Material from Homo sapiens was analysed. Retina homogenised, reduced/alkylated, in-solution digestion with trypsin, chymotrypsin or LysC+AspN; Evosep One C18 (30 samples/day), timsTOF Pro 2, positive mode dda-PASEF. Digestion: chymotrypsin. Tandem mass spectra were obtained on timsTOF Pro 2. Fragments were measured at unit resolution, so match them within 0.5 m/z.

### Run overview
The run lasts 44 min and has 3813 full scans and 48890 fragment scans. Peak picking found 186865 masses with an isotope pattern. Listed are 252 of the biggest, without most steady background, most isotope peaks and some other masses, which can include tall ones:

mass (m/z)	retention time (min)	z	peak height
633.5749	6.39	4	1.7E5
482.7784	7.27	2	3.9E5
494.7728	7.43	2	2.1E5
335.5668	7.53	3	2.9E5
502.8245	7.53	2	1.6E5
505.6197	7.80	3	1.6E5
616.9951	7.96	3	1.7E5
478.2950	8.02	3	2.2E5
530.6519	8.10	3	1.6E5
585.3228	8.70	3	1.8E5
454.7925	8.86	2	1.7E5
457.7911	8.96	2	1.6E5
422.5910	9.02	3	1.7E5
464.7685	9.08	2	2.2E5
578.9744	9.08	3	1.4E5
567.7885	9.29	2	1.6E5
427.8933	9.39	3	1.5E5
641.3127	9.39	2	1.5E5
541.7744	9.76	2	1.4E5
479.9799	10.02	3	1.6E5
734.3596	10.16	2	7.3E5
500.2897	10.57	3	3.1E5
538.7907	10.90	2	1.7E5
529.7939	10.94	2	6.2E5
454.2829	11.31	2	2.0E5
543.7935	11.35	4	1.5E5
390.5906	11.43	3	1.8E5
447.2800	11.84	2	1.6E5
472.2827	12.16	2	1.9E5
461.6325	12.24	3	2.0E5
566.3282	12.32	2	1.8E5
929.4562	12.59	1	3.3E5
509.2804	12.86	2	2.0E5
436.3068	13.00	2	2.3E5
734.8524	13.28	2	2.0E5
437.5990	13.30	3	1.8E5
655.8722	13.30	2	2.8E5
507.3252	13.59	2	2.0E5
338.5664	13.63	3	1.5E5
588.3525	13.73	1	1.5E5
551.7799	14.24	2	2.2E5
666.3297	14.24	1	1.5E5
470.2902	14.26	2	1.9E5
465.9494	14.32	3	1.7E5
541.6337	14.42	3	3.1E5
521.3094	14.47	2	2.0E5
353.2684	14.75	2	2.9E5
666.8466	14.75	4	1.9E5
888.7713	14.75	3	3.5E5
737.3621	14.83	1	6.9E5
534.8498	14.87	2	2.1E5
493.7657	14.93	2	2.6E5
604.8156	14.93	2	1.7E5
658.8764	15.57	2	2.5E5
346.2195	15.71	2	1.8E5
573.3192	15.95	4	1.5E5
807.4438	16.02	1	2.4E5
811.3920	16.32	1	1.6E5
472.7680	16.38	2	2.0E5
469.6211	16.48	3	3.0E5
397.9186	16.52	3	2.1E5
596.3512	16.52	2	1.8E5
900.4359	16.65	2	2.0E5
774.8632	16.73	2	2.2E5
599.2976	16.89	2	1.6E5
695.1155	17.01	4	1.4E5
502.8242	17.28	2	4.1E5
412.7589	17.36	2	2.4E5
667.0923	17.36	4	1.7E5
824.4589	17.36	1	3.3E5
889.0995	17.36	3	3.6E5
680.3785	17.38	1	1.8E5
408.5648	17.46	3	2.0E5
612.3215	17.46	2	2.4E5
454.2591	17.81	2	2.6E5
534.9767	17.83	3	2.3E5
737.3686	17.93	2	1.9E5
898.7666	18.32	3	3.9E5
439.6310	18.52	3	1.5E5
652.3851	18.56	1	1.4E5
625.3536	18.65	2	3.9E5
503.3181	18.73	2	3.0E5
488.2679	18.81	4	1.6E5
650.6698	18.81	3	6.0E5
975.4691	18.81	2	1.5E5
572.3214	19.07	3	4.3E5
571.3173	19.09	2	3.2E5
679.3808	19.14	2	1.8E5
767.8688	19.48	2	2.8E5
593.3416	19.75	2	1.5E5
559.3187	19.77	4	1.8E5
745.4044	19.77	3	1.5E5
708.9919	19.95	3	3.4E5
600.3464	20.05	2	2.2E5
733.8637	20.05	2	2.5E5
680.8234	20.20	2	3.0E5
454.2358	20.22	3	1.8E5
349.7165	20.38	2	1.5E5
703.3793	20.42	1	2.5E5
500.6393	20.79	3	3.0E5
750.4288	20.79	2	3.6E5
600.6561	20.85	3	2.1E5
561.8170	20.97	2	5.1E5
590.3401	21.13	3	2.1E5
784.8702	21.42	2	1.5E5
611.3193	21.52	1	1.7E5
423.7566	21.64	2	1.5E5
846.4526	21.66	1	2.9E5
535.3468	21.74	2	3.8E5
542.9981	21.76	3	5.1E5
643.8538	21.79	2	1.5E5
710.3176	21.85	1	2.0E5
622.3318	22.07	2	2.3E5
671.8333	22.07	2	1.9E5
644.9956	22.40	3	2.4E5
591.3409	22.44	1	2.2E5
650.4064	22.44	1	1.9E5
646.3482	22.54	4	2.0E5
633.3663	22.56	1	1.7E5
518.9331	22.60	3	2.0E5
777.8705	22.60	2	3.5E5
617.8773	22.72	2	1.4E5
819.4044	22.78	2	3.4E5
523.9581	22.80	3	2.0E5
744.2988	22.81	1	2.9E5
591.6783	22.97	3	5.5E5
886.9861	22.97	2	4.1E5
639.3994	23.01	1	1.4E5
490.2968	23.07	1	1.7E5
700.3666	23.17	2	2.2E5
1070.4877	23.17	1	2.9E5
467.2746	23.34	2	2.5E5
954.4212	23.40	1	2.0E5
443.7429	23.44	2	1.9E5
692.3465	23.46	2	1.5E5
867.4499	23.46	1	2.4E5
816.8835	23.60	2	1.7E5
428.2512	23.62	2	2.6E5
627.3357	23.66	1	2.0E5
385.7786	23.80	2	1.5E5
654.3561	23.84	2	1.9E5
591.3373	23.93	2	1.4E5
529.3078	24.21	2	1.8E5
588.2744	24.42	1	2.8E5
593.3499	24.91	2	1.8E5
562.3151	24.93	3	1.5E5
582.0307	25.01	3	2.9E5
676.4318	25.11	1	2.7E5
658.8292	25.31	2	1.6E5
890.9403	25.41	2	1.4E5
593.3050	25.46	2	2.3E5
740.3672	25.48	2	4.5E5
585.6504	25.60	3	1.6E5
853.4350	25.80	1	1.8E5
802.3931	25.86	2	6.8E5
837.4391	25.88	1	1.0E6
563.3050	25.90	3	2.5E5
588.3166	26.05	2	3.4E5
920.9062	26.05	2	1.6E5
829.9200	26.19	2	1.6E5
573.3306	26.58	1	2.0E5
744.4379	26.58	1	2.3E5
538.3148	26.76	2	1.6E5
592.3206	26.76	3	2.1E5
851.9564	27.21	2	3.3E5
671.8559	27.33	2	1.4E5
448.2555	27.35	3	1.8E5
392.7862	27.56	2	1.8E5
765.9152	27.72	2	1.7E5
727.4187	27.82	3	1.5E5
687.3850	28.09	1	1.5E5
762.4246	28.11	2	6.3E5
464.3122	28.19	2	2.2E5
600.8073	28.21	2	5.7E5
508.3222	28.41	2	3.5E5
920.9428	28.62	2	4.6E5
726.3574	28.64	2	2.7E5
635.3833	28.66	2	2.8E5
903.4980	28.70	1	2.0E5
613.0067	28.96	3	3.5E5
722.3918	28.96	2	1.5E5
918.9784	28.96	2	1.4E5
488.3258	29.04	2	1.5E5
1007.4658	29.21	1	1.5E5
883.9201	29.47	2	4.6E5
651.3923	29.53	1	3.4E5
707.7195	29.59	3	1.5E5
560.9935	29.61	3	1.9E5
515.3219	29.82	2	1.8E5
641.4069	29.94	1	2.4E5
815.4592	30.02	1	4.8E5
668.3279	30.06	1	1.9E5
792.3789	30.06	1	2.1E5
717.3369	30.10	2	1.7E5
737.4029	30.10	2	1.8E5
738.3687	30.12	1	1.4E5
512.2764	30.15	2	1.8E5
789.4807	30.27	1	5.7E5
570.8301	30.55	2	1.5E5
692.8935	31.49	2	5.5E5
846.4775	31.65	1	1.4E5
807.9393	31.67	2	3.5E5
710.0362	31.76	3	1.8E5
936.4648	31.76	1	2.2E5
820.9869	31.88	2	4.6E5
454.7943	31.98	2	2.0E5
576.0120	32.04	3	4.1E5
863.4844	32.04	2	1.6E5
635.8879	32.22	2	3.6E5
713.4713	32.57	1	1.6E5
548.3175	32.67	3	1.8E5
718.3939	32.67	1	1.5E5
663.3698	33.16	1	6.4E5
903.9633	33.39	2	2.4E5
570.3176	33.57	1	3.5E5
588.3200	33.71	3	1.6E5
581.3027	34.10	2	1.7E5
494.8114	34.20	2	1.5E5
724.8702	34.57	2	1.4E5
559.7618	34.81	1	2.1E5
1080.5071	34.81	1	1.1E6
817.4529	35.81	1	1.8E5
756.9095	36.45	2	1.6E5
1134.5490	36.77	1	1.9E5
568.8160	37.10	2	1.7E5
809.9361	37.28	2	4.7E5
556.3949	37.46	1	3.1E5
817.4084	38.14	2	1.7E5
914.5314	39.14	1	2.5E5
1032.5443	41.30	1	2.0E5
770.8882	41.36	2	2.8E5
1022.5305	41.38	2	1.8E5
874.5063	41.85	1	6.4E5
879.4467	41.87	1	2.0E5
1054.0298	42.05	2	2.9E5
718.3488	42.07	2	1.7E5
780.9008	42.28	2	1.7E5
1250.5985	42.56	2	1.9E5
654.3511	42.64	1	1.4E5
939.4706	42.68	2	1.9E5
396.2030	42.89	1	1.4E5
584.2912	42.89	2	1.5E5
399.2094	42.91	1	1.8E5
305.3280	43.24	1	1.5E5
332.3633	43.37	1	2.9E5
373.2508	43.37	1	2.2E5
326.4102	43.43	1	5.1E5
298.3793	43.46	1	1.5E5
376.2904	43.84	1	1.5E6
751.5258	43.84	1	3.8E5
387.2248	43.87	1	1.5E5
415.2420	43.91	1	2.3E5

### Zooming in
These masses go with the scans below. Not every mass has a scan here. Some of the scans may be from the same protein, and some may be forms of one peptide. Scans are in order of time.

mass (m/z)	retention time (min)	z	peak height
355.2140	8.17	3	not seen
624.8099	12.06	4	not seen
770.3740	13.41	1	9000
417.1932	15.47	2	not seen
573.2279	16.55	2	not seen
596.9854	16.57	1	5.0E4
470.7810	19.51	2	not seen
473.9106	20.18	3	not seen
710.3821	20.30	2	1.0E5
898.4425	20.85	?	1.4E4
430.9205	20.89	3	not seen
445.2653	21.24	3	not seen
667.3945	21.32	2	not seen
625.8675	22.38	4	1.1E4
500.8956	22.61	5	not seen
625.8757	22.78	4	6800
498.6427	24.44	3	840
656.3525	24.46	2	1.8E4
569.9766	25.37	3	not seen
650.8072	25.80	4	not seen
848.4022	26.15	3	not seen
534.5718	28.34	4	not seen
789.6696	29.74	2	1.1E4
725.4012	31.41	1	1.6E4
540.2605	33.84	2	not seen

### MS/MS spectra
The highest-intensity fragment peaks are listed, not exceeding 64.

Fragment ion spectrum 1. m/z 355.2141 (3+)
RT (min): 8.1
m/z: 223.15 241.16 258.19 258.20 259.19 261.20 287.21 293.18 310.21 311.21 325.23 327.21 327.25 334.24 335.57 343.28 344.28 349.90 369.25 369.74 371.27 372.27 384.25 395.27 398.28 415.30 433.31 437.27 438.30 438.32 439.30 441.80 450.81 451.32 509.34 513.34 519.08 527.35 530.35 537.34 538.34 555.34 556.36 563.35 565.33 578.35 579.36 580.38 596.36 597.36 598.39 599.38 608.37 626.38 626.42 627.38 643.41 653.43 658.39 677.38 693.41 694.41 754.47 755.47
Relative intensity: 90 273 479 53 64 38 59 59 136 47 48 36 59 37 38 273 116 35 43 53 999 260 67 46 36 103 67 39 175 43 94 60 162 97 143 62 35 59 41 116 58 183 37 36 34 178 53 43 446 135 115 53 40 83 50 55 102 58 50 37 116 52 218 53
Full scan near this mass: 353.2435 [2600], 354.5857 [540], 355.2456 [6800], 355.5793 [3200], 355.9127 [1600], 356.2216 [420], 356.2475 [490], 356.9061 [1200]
Matched peaks:
ion	m/z
b3	371.27
b2	258.19
y5	596.36
b2-NH3	241.16
a3	343.28
b3+i	372.27
b7	754.47
b5	555.34
y5-H2O	578.35
y3	438.30
y4	509.34
y2	310.21
y5+i	597.36
y6	693.41
b5-H2O	537.34
b4-NH3	451.32
b6	626.38
b8^2	441.80
y2-NH3	293.18
b7+i	755.47
y6+i	694.41
b5+i	556.36
Ranked matches: {"TRIPSAKKY": "almost certain, 99%"}

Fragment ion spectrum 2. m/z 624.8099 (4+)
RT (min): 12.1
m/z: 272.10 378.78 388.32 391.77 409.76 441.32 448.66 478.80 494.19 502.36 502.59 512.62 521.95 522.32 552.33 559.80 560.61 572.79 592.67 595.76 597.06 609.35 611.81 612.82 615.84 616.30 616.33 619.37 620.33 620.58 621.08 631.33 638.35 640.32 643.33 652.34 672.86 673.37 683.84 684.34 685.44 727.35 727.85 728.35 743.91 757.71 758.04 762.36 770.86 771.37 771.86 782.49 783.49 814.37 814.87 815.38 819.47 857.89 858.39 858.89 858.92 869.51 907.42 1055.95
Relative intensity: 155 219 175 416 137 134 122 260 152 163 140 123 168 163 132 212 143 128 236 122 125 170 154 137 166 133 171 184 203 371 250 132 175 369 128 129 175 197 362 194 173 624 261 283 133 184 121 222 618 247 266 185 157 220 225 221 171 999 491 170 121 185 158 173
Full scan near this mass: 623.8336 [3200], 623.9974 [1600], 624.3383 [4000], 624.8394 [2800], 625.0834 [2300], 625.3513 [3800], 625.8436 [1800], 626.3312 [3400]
Matched peaks:
ion	m/z
y17^2	857.89
y14^2	727.35
y15^2	770.86
b7^2	391.77
parent-H2O^4	620.58
y12^2	640.32
y13^2	683.84
b9^2	478.80
y16^2	814.37
b7 or b16^2	782.49
b8	869.51
y3	388.32
b12^2	609.35
b10^2 or b16^3	522.32
y18^2	907.42
b4	441.32
b5-H2O	552.33
Ranked matches: {"PKSKELVSSSSSGSDSDSEVDKKL": "almost certain, 99%"}

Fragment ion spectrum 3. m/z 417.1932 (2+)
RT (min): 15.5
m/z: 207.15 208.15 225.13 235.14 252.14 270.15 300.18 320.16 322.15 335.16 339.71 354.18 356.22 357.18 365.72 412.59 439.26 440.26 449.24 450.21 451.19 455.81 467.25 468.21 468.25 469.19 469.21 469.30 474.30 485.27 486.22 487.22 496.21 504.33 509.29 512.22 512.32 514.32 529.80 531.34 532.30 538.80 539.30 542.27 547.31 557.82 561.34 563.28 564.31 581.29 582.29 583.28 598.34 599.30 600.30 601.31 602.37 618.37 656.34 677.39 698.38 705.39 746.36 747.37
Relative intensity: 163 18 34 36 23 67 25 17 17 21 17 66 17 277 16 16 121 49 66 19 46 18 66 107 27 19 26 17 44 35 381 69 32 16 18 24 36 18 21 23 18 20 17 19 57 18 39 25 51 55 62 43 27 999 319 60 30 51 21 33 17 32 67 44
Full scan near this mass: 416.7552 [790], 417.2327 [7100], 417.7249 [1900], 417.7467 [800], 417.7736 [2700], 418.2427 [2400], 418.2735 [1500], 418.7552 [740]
Matched peaks:
ion	m/z
y5	599.30
y4	486.22
y5+i	600.30
y3	357.18
a2	207.15
y4-H2O	468.21
y4+i	487.22
y6	746.36
y2	270.15
a4	449.24
y5-NH3	582.29
y5-H2O	581.29
b5	564.31
b2	235.14
y2-H2O	252.14
Ranked matches: {"SFLESHN": "almost certain, 99%"}

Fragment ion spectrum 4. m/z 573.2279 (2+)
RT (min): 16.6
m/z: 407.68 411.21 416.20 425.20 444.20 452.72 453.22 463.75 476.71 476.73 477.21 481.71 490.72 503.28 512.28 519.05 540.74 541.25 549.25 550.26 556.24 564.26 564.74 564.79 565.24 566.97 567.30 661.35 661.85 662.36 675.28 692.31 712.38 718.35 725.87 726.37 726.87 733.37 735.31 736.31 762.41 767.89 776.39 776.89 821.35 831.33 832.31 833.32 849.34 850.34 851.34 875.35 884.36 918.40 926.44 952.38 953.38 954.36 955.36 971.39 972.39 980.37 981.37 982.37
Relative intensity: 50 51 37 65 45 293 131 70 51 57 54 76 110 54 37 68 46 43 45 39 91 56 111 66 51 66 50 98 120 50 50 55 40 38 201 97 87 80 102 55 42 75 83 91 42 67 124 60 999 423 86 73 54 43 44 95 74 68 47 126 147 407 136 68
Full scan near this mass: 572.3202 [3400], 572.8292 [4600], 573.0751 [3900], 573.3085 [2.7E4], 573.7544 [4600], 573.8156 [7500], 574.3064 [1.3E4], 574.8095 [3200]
Matched peaks:
ion	m/z
b8	849.34
b8+i	850.34
b9	980.37
b9+i	981.37
y8	971.39
b8-NH3	832.31
b9^2	490.72
b7	735.31
a9	952.38
b8-H2O	831.33
b8-NH3+i	833.32
b7+i	736.31
y7	884.36
y3	411.21
b7-NH3	718.35
Ranked matches: {"SSSSRDDNMF": "almost certain, 99%"}

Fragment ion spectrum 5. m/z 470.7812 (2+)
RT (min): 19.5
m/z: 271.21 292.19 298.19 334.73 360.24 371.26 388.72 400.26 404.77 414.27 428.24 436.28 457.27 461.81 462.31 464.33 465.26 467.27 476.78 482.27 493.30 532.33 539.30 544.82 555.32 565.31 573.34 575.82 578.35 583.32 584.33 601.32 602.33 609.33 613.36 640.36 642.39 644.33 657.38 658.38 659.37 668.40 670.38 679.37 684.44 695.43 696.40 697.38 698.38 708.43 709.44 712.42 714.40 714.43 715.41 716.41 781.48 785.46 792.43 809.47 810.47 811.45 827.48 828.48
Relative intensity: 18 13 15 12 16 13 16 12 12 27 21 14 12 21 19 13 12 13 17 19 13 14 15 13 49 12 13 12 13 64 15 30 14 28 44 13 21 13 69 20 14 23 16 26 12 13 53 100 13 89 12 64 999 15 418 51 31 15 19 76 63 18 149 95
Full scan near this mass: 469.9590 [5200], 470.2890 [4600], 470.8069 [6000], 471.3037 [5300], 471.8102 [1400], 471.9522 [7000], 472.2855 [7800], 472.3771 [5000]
Matched peaks:
ion	m/z
b7	708.43
b8	809.47
y5-H2O	555.32
a8	781.48
parent-H2O^2	461.81
Ranked matches: {"RGGPNIITL": "highly likely, 90%"}

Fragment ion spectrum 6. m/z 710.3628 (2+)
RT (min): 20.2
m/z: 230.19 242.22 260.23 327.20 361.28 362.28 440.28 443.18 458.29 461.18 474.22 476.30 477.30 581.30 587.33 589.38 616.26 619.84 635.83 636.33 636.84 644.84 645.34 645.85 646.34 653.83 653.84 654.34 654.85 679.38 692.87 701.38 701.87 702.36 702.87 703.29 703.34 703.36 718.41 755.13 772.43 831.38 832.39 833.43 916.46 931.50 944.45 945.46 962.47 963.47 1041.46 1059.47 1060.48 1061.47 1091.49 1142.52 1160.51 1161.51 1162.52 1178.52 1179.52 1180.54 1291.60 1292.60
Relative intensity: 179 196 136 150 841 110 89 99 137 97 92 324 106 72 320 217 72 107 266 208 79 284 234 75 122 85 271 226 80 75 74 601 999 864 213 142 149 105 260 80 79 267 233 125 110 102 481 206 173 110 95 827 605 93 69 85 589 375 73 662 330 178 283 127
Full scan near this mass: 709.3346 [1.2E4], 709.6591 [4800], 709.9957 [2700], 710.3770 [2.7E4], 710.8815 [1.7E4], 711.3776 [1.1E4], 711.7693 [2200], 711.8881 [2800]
Matched peaks:
ion	m/z
b6	702.36
y3	361.28
b9	1059.47
y10	1178.52
b9+i	1060.48
parent-H2O^2	701.38
b10	1160.51
b8	944.45
b10+i	1161.51
y10+i	1179.52
y4	476.30
b5	587.33
b11^2	644.84
y11	1291.60
b7	831.38
y6	718.41
y5	589.38
b2	242.22
y8	962.47
b4	458.29
y2	260.23
y11+i	1292.60
y7	833.43
y3+i	362.28
a8	916.46
y8+i	963.47
y4+i	477.30
b9-H2O	1041.46
b4-H2O	440.28
b10-H2O	1142.52
y9	1091.49
Ranked matches: {"KISEEDELDTKL": "almost certain, 99%"}

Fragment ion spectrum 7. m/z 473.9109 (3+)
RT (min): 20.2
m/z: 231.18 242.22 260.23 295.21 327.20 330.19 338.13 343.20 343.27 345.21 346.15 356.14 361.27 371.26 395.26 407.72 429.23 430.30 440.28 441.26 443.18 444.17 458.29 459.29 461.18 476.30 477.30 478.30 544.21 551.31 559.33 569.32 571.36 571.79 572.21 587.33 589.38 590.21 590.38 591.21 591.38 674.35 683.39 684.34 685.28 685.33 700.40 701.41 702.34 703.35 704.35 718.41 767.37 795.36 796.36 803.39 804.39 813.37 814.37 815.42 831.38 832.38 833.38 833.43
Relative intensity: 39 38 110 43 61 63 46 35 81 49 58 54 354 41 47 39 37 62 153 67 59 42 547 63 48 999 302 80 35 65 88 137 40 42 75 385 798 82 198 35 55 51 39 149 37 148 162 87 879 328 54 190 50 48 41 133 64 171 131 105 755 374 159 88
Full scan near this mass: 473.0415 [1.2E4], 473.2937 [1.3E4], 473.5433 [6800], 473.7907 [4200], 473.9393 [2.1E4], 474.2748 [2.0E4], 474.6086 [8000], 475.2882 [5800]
Same neutral mass as scan 6, at another charge and at about the same time. Recurring here: scan 6's b5, b6, b7, y2, y3, y4, y5 and y6.
Matched peaks:
ion	m/z
y4	476.30
b6	702.34
y5	589.38
b7	831.38
b4	458.29
b5	587.33
b7+i	832.38
y3	361.27
b6+i	703.35
y4+i	477.30
y6	718.41
b7-H2O	813.37
y6-H2O	700.40
b4-H2O	440.28
b6-H2O	684.34
b5-H2O	569.32
y2	260.23
a5	559.33
y6-H2O+i	701.41
y5+i	590.21
y5-H2O	571.36
Ranked matches: {"KISEEDELDTKL": "almost certain, 99%"}

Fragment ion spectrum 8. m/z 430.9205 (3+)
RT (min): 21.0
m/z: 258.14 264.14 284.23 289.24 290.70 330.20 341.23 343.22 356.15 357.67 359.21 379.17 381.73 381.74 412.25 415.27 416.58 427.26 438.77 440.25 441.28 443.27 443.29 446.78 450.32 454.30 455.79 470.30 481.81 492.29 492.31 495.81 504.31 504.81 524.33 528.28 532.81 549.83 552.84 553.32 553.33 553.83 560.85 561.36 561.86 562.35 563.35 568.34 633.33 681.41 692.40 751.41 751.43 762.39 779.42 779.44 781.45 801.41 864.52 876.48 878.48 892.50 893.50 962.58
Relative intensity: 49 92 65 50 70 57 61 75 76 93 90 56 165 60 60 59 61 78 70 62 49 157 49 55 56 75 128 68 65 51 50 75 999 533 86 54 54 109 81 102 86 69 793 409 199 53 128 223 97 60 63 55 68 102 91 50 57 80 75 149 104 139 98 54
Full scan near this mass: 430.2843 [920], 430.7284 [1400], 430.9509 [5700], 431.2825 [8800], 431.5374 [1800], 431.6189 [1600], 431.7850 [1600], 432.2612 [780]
Matched peaks:
ion	m/z
y9^2	504.31
y10^2	560.85
y5	568.34
y8-H2O	892.50
y8^2	455.79
y8-H2O+i	893.50
y3	343.22
b3	284.23
y4	440.25
Ranked matches: {"GLLPRGEKPNPL": "almost certain, 99%"}

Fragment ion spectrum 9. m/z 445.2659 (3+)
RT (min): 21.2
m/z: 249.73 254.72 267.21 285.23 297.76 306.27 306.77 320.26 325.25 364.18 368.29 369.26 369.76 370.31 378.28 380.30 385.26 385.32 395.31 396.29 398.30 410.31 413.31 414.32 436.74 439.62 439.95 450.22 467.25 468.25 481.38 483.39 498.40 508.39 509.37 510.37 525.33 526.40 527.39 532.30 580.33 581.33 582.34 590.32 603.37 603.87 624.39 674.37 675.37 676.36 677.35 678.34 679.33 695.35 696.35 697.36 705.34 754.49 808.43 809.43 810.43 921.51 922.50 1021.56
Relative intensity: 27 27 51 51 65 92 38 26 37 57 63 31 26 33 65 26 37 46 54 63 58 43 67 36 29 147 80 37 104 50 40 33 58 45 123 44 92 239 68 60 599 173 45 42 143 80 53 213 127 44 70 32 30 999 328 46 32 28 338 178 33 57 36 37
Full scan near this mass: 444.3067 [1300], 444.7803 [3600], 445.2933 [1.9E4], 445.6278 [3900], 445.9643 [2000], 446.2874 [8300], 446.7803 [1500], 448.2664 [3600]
Matched peaks:
ion	m/z
y5	695.35
y4	580.33
y6	808.43
y5+i	696.35
b5	526.40
y6+i	809.43
y4+i	581.33
parent-H2O^3	439.62
y10^2	603.37
b5-NH3	509.37
y3	467.25
y5-H2O	677.35
b5+i	527.39
b4	413.31
y7	921.51
b4-H2O	395.31
b5-H2O	508.39
b5-NH3+i	510.37
y3-NH3	450.22
y7+i	922.50
b7	754.49
b6^2	320.26
Ranked matches: {"KGKVLIDIREY": "almost certain, 98%"}

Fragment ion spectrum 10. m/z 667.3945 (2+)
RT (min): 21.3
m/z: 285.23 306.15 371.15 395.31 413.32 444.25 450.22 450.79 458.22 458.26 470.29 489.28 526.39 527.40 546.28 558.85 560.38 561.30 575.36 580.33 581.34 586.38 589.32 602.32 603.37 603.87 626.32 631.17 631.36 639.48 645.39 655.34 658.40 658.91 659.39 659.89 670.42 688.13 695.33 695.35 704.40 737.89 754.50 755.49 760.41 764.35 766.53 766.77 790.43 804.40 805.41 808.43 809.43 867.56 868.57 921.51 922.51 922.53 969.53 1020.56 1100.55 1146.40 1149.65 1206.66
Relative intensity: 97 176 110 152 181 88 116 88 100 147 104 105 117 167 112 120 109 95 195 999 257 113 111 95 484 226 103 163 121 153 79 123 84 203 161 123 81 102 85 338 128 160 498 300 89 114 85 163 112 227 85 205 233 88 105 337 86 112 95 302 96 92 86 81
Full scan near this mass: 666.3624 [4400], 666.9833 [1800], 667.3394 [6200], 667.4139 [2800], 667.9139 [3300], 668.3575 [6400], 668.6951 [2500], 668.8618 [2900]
Same neutral mass as scan 9, in a different charge state and at about the same time. The peaks in common include scan 9's b4, b5, b7, y4, y5, y6, y7 and y10^2.
Matched peaks:
ion	m/z
y4	580.33
b7	754.50
y10^2	603.37
y5	695.35
y7	921.51
y8	1020.56
b7+i	755.49
y4+i	581.34
y6	808.43
b4	413.32
b6	639.48
b4-H2O	395.31
b5	526.39
y3-NH3	450.22
y6-H2O	790.43
b8	867.56
y7+i	922.51
parent-H2O^2	658.40
Ranked matches: {"KGKVLIDIREY": "almost certain, 99%"}

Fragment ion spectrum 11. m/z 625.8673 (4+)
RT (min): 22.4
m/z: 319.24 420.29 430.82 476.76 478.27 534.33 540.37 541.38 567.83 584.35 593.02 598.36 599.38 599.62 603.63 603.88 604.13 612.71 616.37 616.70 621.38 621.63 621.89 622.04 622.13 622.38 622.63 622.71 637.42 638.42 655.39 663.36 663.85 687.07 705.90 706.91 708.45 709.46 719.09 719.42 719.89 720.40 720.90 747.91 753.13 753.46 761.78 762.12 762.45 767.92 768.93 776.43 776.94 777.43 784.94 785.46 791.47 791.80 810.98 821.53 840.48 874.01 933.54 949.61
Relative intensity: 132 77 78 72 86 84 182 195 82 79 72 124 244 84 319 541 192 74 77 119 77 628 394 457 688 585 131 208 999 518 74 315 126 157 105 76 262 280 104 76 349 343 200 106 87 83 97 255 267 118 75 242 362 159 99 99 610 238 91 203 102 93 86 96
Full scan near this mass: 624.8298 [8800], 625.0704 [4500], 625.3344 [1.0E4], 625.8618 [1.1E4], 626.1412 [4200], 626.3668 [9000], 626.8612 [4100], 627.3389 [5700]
Matched peaks:
ion	m/z
y6	637.42
parent-H2O^4	621.63
b16^3	622.38
y6+i	638.42
b12^2	719.89
b11^2	663.36
y7	708.45
b13^2	776.43
y8	821.53
y5	540.37
y6^2	319.24
b14^2	840.48
y9	949.61
y16^2	874.01
b9^2	534.33
Ranked matches: {"KDIIRQPSEEEIIKLAPPPKKA": "almost certain, 99%"}

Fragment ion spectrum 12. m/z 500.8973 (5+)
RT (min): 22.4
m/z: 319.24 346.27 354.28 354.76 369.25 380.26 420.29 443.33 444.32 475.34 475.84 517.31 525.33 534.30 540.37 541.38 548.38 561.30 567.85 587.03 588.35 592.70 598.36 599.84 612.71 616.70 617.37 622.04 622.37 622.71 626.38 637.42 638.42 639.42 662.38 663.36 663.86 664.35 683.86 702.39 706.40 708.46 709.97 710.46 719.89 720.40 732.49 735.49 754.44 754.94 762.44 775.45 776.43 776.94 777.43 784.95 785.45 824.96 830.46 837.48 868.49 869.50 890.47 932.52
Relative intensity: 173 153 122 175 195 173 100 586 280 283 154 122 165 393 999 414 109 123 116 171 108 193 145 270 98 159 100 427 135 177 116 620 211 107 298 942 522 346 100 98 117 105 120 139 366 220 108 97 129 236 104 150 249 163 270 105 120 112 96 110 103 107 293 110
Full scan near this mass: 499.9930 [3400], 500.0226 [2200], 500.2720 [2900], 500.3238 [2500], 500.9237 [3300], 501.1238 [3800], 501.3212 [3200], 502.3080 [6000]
Same neutral mass as scan 11, in a different charge state and at about the same time. The peaks in common include that scan's b9^2, b11^2, b12^2, b13^2, b16^3, y5, y6 and y7.
Matched peaks:
ion	m/z
y5	540.37
b11^2	663.36
y6	637.42
y4	443.33
b16^3	622.04
y5+i	541.38
b9^2	534.30
b12^2	719.89
b13^2	776.43
y6+i	638.42
y3	346.27
b6	754.44
b5	626.38
b16^2 or y9-NH3	932.52
y11^2	588.35
y7	708.46
Ranked matches: {"KDIIRQPSEEEIIKLAPPPKKA": "highly likely, 90%"}

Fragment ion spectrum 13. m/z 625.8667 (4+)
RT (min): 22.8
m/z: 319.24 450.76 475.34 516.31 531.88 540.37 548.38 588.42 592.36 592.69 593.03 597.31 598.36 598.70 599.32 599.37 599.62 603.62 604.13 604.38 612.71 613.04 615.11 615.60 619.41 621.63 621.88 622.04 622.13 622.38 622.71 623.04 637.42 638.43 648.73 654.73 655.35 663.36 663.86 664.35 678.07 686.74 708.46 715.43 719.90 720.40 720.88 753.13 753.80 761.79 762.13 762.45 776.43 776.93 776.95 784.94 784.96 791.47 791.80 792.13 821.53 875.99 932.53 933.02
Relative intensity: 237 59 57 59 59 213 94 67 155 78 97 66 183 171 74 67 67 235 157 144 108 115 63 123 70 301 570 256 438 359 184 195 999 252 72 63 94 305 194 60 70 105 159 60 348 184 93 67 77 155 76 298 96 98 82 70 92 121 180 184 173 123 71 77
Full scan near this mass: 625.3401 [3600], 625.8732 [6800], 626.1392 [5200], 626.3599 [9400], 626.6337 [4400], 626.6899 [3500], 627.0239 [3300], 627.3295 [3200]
Same precursor as scan 11 and at about the same time. Shared peaks include scan 11's b12^2, b13^2, b16^3, y5, y6, y6^2, y7 and y8.
Matched peaks:
ion	m/z
y6	637.42
b16^3	622.38
b12^2	719.90
b11^2	663.36
parent-H2O^4	621.63
y6+i	638.43
y6^2	319.24
y5	540.37
y21^3	791.80
y8	821.53
y7	708.46
b13^2	776.43
y6-H2O	619.41
y11^2	588.42
y10^2	531.88
y9^2	475.34
Ranked matches: {"KDIIRQPSEEEIIKLAPPPKKA": "almost certain, 99%"}

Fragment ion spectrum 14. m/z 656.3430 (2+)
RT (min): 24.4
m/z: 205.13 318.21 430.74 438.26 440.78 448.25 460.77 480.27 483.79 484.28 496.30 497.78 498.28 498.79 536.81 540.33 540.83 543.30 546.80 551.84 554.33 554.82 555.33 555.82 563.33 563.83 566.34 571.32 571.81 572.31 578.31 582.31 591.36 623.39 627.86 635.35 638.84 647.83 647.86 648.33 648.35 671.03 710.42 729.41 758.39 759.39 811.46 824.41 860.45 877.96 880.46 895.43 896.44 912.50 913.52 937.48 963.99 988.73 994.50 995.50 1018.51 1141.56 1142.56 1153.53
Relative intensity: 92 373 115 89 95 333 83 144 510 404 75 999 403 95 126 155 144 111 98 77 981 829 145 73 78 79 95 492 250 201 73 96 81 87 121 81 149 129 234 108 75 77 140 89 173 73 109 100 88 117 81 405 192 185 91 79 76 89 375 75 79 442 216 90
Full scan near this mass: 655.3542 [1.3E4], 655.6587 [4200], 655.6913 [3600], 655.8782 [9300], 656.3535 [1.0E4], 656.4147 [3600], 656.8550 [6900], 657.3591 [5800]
Matched peaks:
ion	m/z
b10^2	497.78
y4	554.33
y10^2	571.32
y10	1141.56
b9	895.43
b10	994.50
y2	318.21
b9^2	448.25
y10+i	1142.56
b9+i	896.44
y7	912.50
b8	758.39
y5	710.42
y11^2	627.86
y6	811.46
y1	205.13
y7+i	913.52
b10+i	995.50
b8+i	759.39
Ranked matches: {"GIGGDTTRHVLW": "almost certain, 99%"}

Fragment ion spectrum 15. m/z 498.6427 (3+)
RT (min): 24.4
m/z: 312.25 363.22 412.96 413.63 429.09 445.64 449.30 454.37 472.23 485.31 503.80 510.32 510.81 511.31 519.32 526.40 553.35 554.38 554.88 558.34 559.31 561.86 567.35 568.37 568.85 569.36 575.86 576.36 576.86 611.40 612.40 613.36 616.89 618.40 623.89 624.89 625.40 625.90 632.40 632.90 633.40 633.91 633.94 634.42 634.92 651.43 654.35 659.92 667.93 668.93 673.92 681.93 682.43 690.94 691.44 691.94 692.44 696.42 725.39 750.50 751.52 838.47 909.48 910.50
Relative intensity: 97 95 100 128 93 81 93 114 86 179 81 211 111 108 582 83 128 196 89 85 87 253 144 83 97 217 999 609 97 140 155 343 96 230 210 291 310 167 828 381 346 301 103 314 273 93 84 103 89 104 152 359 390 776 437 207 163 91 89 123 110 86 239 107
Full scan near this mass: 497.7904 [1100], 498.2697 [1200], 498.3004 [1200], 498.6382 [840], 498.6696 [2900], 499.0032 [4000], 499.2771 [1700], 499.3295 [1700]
Matched peaks:
ion	m/z
b10^2	575.86
b11^2	632.40
y12^2	690.94
b9^2	519.32
b12^2	681.93
b5	613.36
b8	909.48
b4	485.31
b8+i	910.50
b7	838.47
Ranked matches: {"INTRQPQAKIIVL": "almost certain, 99%"}

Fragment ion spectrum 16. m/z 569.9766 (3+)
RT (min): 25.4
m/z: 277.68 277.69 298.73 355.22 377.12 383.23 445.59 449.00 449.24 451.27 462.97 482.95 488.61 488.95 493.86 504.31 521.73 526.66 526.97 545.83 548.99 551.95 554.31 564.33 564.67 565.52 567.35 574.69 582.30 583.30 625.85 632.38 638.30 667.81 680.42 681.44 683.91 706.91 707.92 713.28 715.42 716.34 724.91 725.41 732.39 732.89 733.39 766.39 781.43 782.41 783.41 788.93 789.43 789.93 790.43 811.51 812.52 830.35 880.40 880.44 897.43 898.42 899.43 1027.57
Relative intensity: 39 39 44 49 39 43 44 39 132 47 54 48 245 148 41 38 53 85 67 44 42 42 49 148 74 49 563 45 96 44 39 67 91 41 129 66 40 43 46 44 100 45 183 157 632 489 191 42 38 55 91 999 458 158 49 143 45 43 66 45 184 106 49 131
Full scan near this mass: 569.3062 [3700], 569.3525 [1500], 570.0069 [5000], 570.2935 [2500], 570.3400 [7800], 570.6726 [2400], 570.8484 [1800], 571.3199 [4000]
Matched peaks:
ion	m/z
y14^2 or b14^2	788.93
b13^2	732.39
b13^3 or b9-H2O^2	488.61
b8	897.43
y13^2	724.91
y7	811.51
b8^2	449.24
y9	1027.57
b8+i	898.42
b5	582.30
y14^3 or b14^3	526.66
y11^2	632.38
b7	782.41
y7+i	812.52
b5+i	583.30
Ranked matches: {"MKNAHVTDPRVVDLL": "almost certain, 99%"}

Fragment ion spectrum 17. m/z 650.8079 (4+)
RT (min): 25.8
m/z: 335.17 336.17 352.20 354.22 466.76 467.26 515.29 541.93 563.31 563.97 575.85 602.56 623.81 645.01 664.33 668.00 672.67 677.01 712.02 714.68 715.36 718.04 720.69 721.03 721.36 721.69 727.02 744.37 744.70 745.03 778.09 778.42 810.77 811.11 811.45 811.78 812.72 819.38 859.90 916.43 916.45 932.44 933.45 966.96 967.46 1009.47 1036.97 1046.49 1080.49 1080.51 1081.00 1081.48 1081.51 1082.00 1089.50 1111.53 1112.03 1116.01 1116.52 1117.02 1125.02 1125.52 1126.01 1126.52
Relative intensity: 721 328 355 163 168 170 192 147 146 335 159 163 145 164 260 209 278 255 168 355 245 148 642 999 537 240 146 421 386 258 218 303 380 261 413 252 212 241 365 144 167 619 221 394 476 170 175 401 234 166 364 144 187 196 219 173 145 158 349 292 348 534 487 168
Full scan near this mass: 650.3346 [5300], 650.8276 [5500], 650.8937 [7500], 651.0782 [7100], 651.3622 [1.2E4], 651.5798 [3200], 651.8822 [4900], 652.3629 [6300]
Matched peaks:
ion	m/z
b8	932.44
b21^2	1125.52
b17^2	967.46
b19^2	1046.49
b15^2	859.90
y2	352.20
b10	1116.52
b7	819.38
b8+i	933.45
b20^2	1089.50
b9^2	515.29
b8^2	466.76
b16^2	916.45
Ranked matches: {"KSAC[Carbamidomethyl]KEDIPSEKSEEITTGSAWF": "almost certain, 99%"}

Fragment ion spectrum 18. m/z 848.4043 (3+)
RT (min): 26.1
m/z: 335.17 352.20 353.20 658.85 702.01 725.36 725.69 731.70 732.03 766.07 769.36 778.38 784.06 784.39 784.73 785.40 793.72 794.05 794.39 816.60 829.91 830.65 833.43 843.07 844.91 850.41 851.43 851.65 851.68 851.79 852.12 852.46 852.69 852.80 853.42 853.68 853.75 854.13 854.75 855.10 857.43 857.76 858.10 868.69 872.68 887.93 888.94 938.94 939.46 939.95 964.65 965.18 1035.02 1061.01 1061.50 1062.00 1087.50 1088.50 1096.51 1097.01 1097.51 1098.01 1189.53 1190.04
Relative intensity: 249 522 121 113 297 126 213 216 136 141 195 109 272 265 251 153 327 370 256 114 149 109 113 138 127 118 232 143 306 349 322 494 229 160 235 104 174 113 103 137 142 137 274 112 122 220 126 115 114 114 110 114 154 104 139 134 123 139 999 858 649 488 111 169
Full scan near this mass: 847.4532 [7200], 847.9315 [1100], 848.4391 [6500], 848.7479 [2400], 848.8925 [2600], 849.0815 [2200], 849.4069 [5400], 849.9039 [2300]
Relative to scan 17, this peptide measures about 57.01 Da lighter. Shared peaks include that scan's y2. Shifted by that mass, divided by the ion's charge: scan 17's b16^2 to 887.93, b20^2 to 1061.01.
Matched peaks:
ion	m/z
b21^2	1096.51
y2	352.20
b22^3	793.72
b16^2	887.93
y7	769.36
b8-H2O	857.43
y2+i	353.20
b12^2	658.85
b22^2	1189.53
b20^2	1061.01
Ranked matches: {"KSACKEDIPSEKSEEITTGSAWF": "highly likely, 90%"}

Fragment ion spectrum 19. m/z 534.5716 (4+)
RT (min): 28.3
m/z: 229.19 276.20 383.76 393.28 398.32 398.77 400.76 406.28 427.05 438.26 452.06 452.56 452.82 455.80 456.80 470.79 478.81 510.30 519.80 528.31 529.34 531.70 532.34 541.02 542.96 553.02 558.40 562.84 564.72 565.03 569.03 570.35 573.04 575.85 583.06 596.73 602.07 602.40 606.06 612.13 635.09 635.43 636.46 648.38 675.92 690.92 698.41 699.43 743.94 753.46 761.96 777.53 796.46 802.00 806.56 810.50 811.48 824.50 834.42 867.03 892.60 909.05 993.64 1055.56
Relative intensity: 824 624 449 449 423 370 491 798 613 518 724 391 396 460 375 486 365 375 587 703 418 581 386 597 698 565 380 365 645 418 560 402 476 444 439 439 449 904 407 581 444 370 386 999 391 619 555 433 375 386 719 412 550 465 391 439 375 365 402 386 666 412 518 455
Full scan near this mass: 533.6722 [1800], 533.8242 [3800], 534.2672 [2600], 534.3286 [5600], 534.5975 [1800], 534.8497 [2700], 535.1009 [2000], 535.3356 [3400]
Matched peaks:
ion	m/z
b11^2	648.38
b6	698.41
b14^2	810.50
b3	398.32
b15^2	867.03
Ranked matches: {"RLKNGELENIKPKVIVVW": "almost certain, 99%"}

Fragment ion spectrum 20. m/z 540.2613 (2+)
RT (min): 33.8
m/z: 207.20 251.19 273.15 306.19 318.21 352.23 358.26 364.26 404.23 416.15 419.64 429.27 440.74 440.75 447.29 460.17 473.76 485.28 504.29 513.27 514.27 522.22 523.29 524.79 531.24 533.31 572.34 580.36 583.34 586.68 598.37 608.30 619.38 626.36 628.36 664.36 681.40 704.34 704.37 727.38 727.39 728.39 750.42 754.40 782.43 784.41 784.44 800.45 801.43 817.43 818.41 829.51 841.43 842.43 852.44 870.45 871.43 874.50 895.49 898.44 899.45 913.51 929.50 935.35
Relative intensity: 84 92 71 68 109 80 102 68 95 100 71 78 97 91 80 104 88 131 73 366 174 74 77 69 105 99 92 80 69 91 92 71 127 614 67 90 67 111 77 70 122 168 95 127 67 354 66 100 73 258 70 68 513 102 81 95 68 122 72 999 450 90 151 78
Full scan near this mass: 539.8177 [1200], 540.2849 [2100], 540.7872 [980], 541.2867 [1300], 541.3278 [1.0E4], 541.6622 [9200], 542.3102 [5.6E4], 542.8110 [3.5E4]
Matched peaks:
ion	m/z
b9	898.44
b5	626.36
b8	841.43
b9+i	899.45
b4	513.27
b7	784.41
y8	817.43
a4	485.28
b6	727.39
y7	704.34
parent-H2O^2	531.24
b3-H2O	358.26
b8+i	842.43
a9	870.45
a5	598.37
b5-H2O	608.30
y8+i	818.41
Ranked matches: {"DFLHLTGGGY": "almost certain, 99%"}

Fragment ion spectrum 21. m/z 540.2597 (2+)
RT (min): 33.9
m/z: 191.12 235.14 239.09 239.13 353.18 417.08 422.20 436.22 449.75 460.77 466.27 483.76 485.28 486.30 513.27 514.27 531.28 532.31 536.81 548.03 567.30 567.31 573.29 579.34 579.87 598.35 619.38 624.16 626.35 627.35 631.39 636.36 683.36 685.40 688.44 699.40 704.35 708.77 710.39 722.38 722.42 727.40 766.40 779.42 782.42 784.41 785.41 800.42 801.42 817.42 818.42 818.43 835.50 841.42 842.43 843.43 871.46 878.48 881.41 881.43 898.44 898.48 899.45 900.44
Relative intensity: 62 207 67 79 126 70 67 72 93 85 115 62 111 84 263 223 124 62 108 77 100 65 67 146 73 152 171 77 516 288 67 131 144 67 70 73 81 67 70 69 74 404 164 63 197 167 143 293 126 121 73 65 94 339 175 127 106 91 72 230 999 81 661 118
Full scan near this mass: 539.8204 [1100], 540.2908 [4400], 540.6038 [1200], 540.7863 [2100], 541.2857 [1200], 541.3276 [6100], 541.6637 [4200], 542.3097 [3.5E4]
Same precursor as scan 20 and at about the same time. Recurring here: scan 20's b4, b5, b6, b7, b8, b9, y7 and y8.
Matched peaks:
ion	m/z
b9	898.44
b5	626.35
b6	727.40
b8	841.42
b4	513.27
a2	235.14
b8+i	842.43
b7	784.41
b7-H2O	766.40
a5	598.35
y4	353.18
parent-H2O^2	531.28
y8	817.42
a4	485.28
y6	567.30
b9^2	449.75
y7	704.35
y2	239.13
a6	699.40
y8+i	818.42
y5-H2O	436.22
b6-NH3	710.39
Ranked matches: {"DFLHLTGGGY": "almost certain, 99%"}

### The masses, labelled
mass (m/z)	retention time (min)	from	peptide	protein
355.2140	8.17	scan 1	TRIPSAKKY	PEA15
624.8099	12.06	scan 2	PKSKELVSSSSSGSDSDSEVDKKL	SUB1
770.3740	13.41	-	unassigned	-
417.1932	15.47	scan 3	SFLESHN	PEA15
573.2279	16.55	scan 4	SSSSRDDNMF	SUB1
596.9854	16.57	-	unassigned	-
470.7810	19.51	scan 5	RGGPNIITL	-
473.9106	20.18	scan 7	KISEEDELDTKL	PEA15
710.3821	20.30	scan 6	KISEEDELDTKL	PEA15
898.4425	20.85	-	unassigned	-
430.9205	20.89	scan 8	GLLPRGEKPNPL	PAFAH1B2
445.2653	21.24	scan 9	KGKVLIDIREY	SUB1
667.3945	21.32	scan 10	KGKVLIDIREY	SUB1
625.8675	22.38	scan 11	KDIIRQPSEEEIIKLAPPPKKA	PEA15
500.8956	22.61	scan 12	KDIIRQPSEEEIIKLAPPPKKA	PEA15
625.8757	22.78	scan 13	KDIIRQPSEEEIIKLAPPPKKA	PEA15
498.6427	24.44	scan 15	INTRQPQAKIIVL	PAFAH1B2
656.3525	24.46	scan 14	GIGGDTTRHVLW	PAFAH1B2
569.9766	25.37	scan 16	MKNAHVTDPRVVDLL	NDUFA6
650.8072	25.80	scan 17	KSAC[Carbamidomethyl]KEDIPSEKSEEITTGSAWF	PEA15
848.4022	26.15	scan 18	KSACKEDIPSEKSEEITTGSAWF	PEA15
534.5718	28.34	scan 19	RLKNGELENIKPKVIVVW	PAFAH1B2
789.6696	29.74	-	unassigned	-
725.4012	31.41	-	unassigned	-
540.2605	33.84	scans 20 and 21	DFLHLTGGGY	PAFAH1B2

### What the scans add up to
- Scans 1, 3, 6, 7, 11, 12, 13, 17 and 18: 5 peptides of Astrocytic phosphoprotein PEA-15 (PEA15, Q15121). These scans cover residues 24-53 and 88-130 of its 130 residues.
- Scans 2, 4, 9 and 10: 3 peptides of Activated RNA polymerase II transcriptional coactivator p15 (SUB1, P53999). These scans cover residues 2-25, 55-64 and 78-88 of its 127 residues.
- Scans 8, 14, 15, 19, 20 and 21: 5 peptides of Platelet-activating factor acetylhydrolase IB subunit alpha2 (PAFAH1B2, P68402). These scans cover residues 72-101, 125-149 and 193-202 of its 229 residues.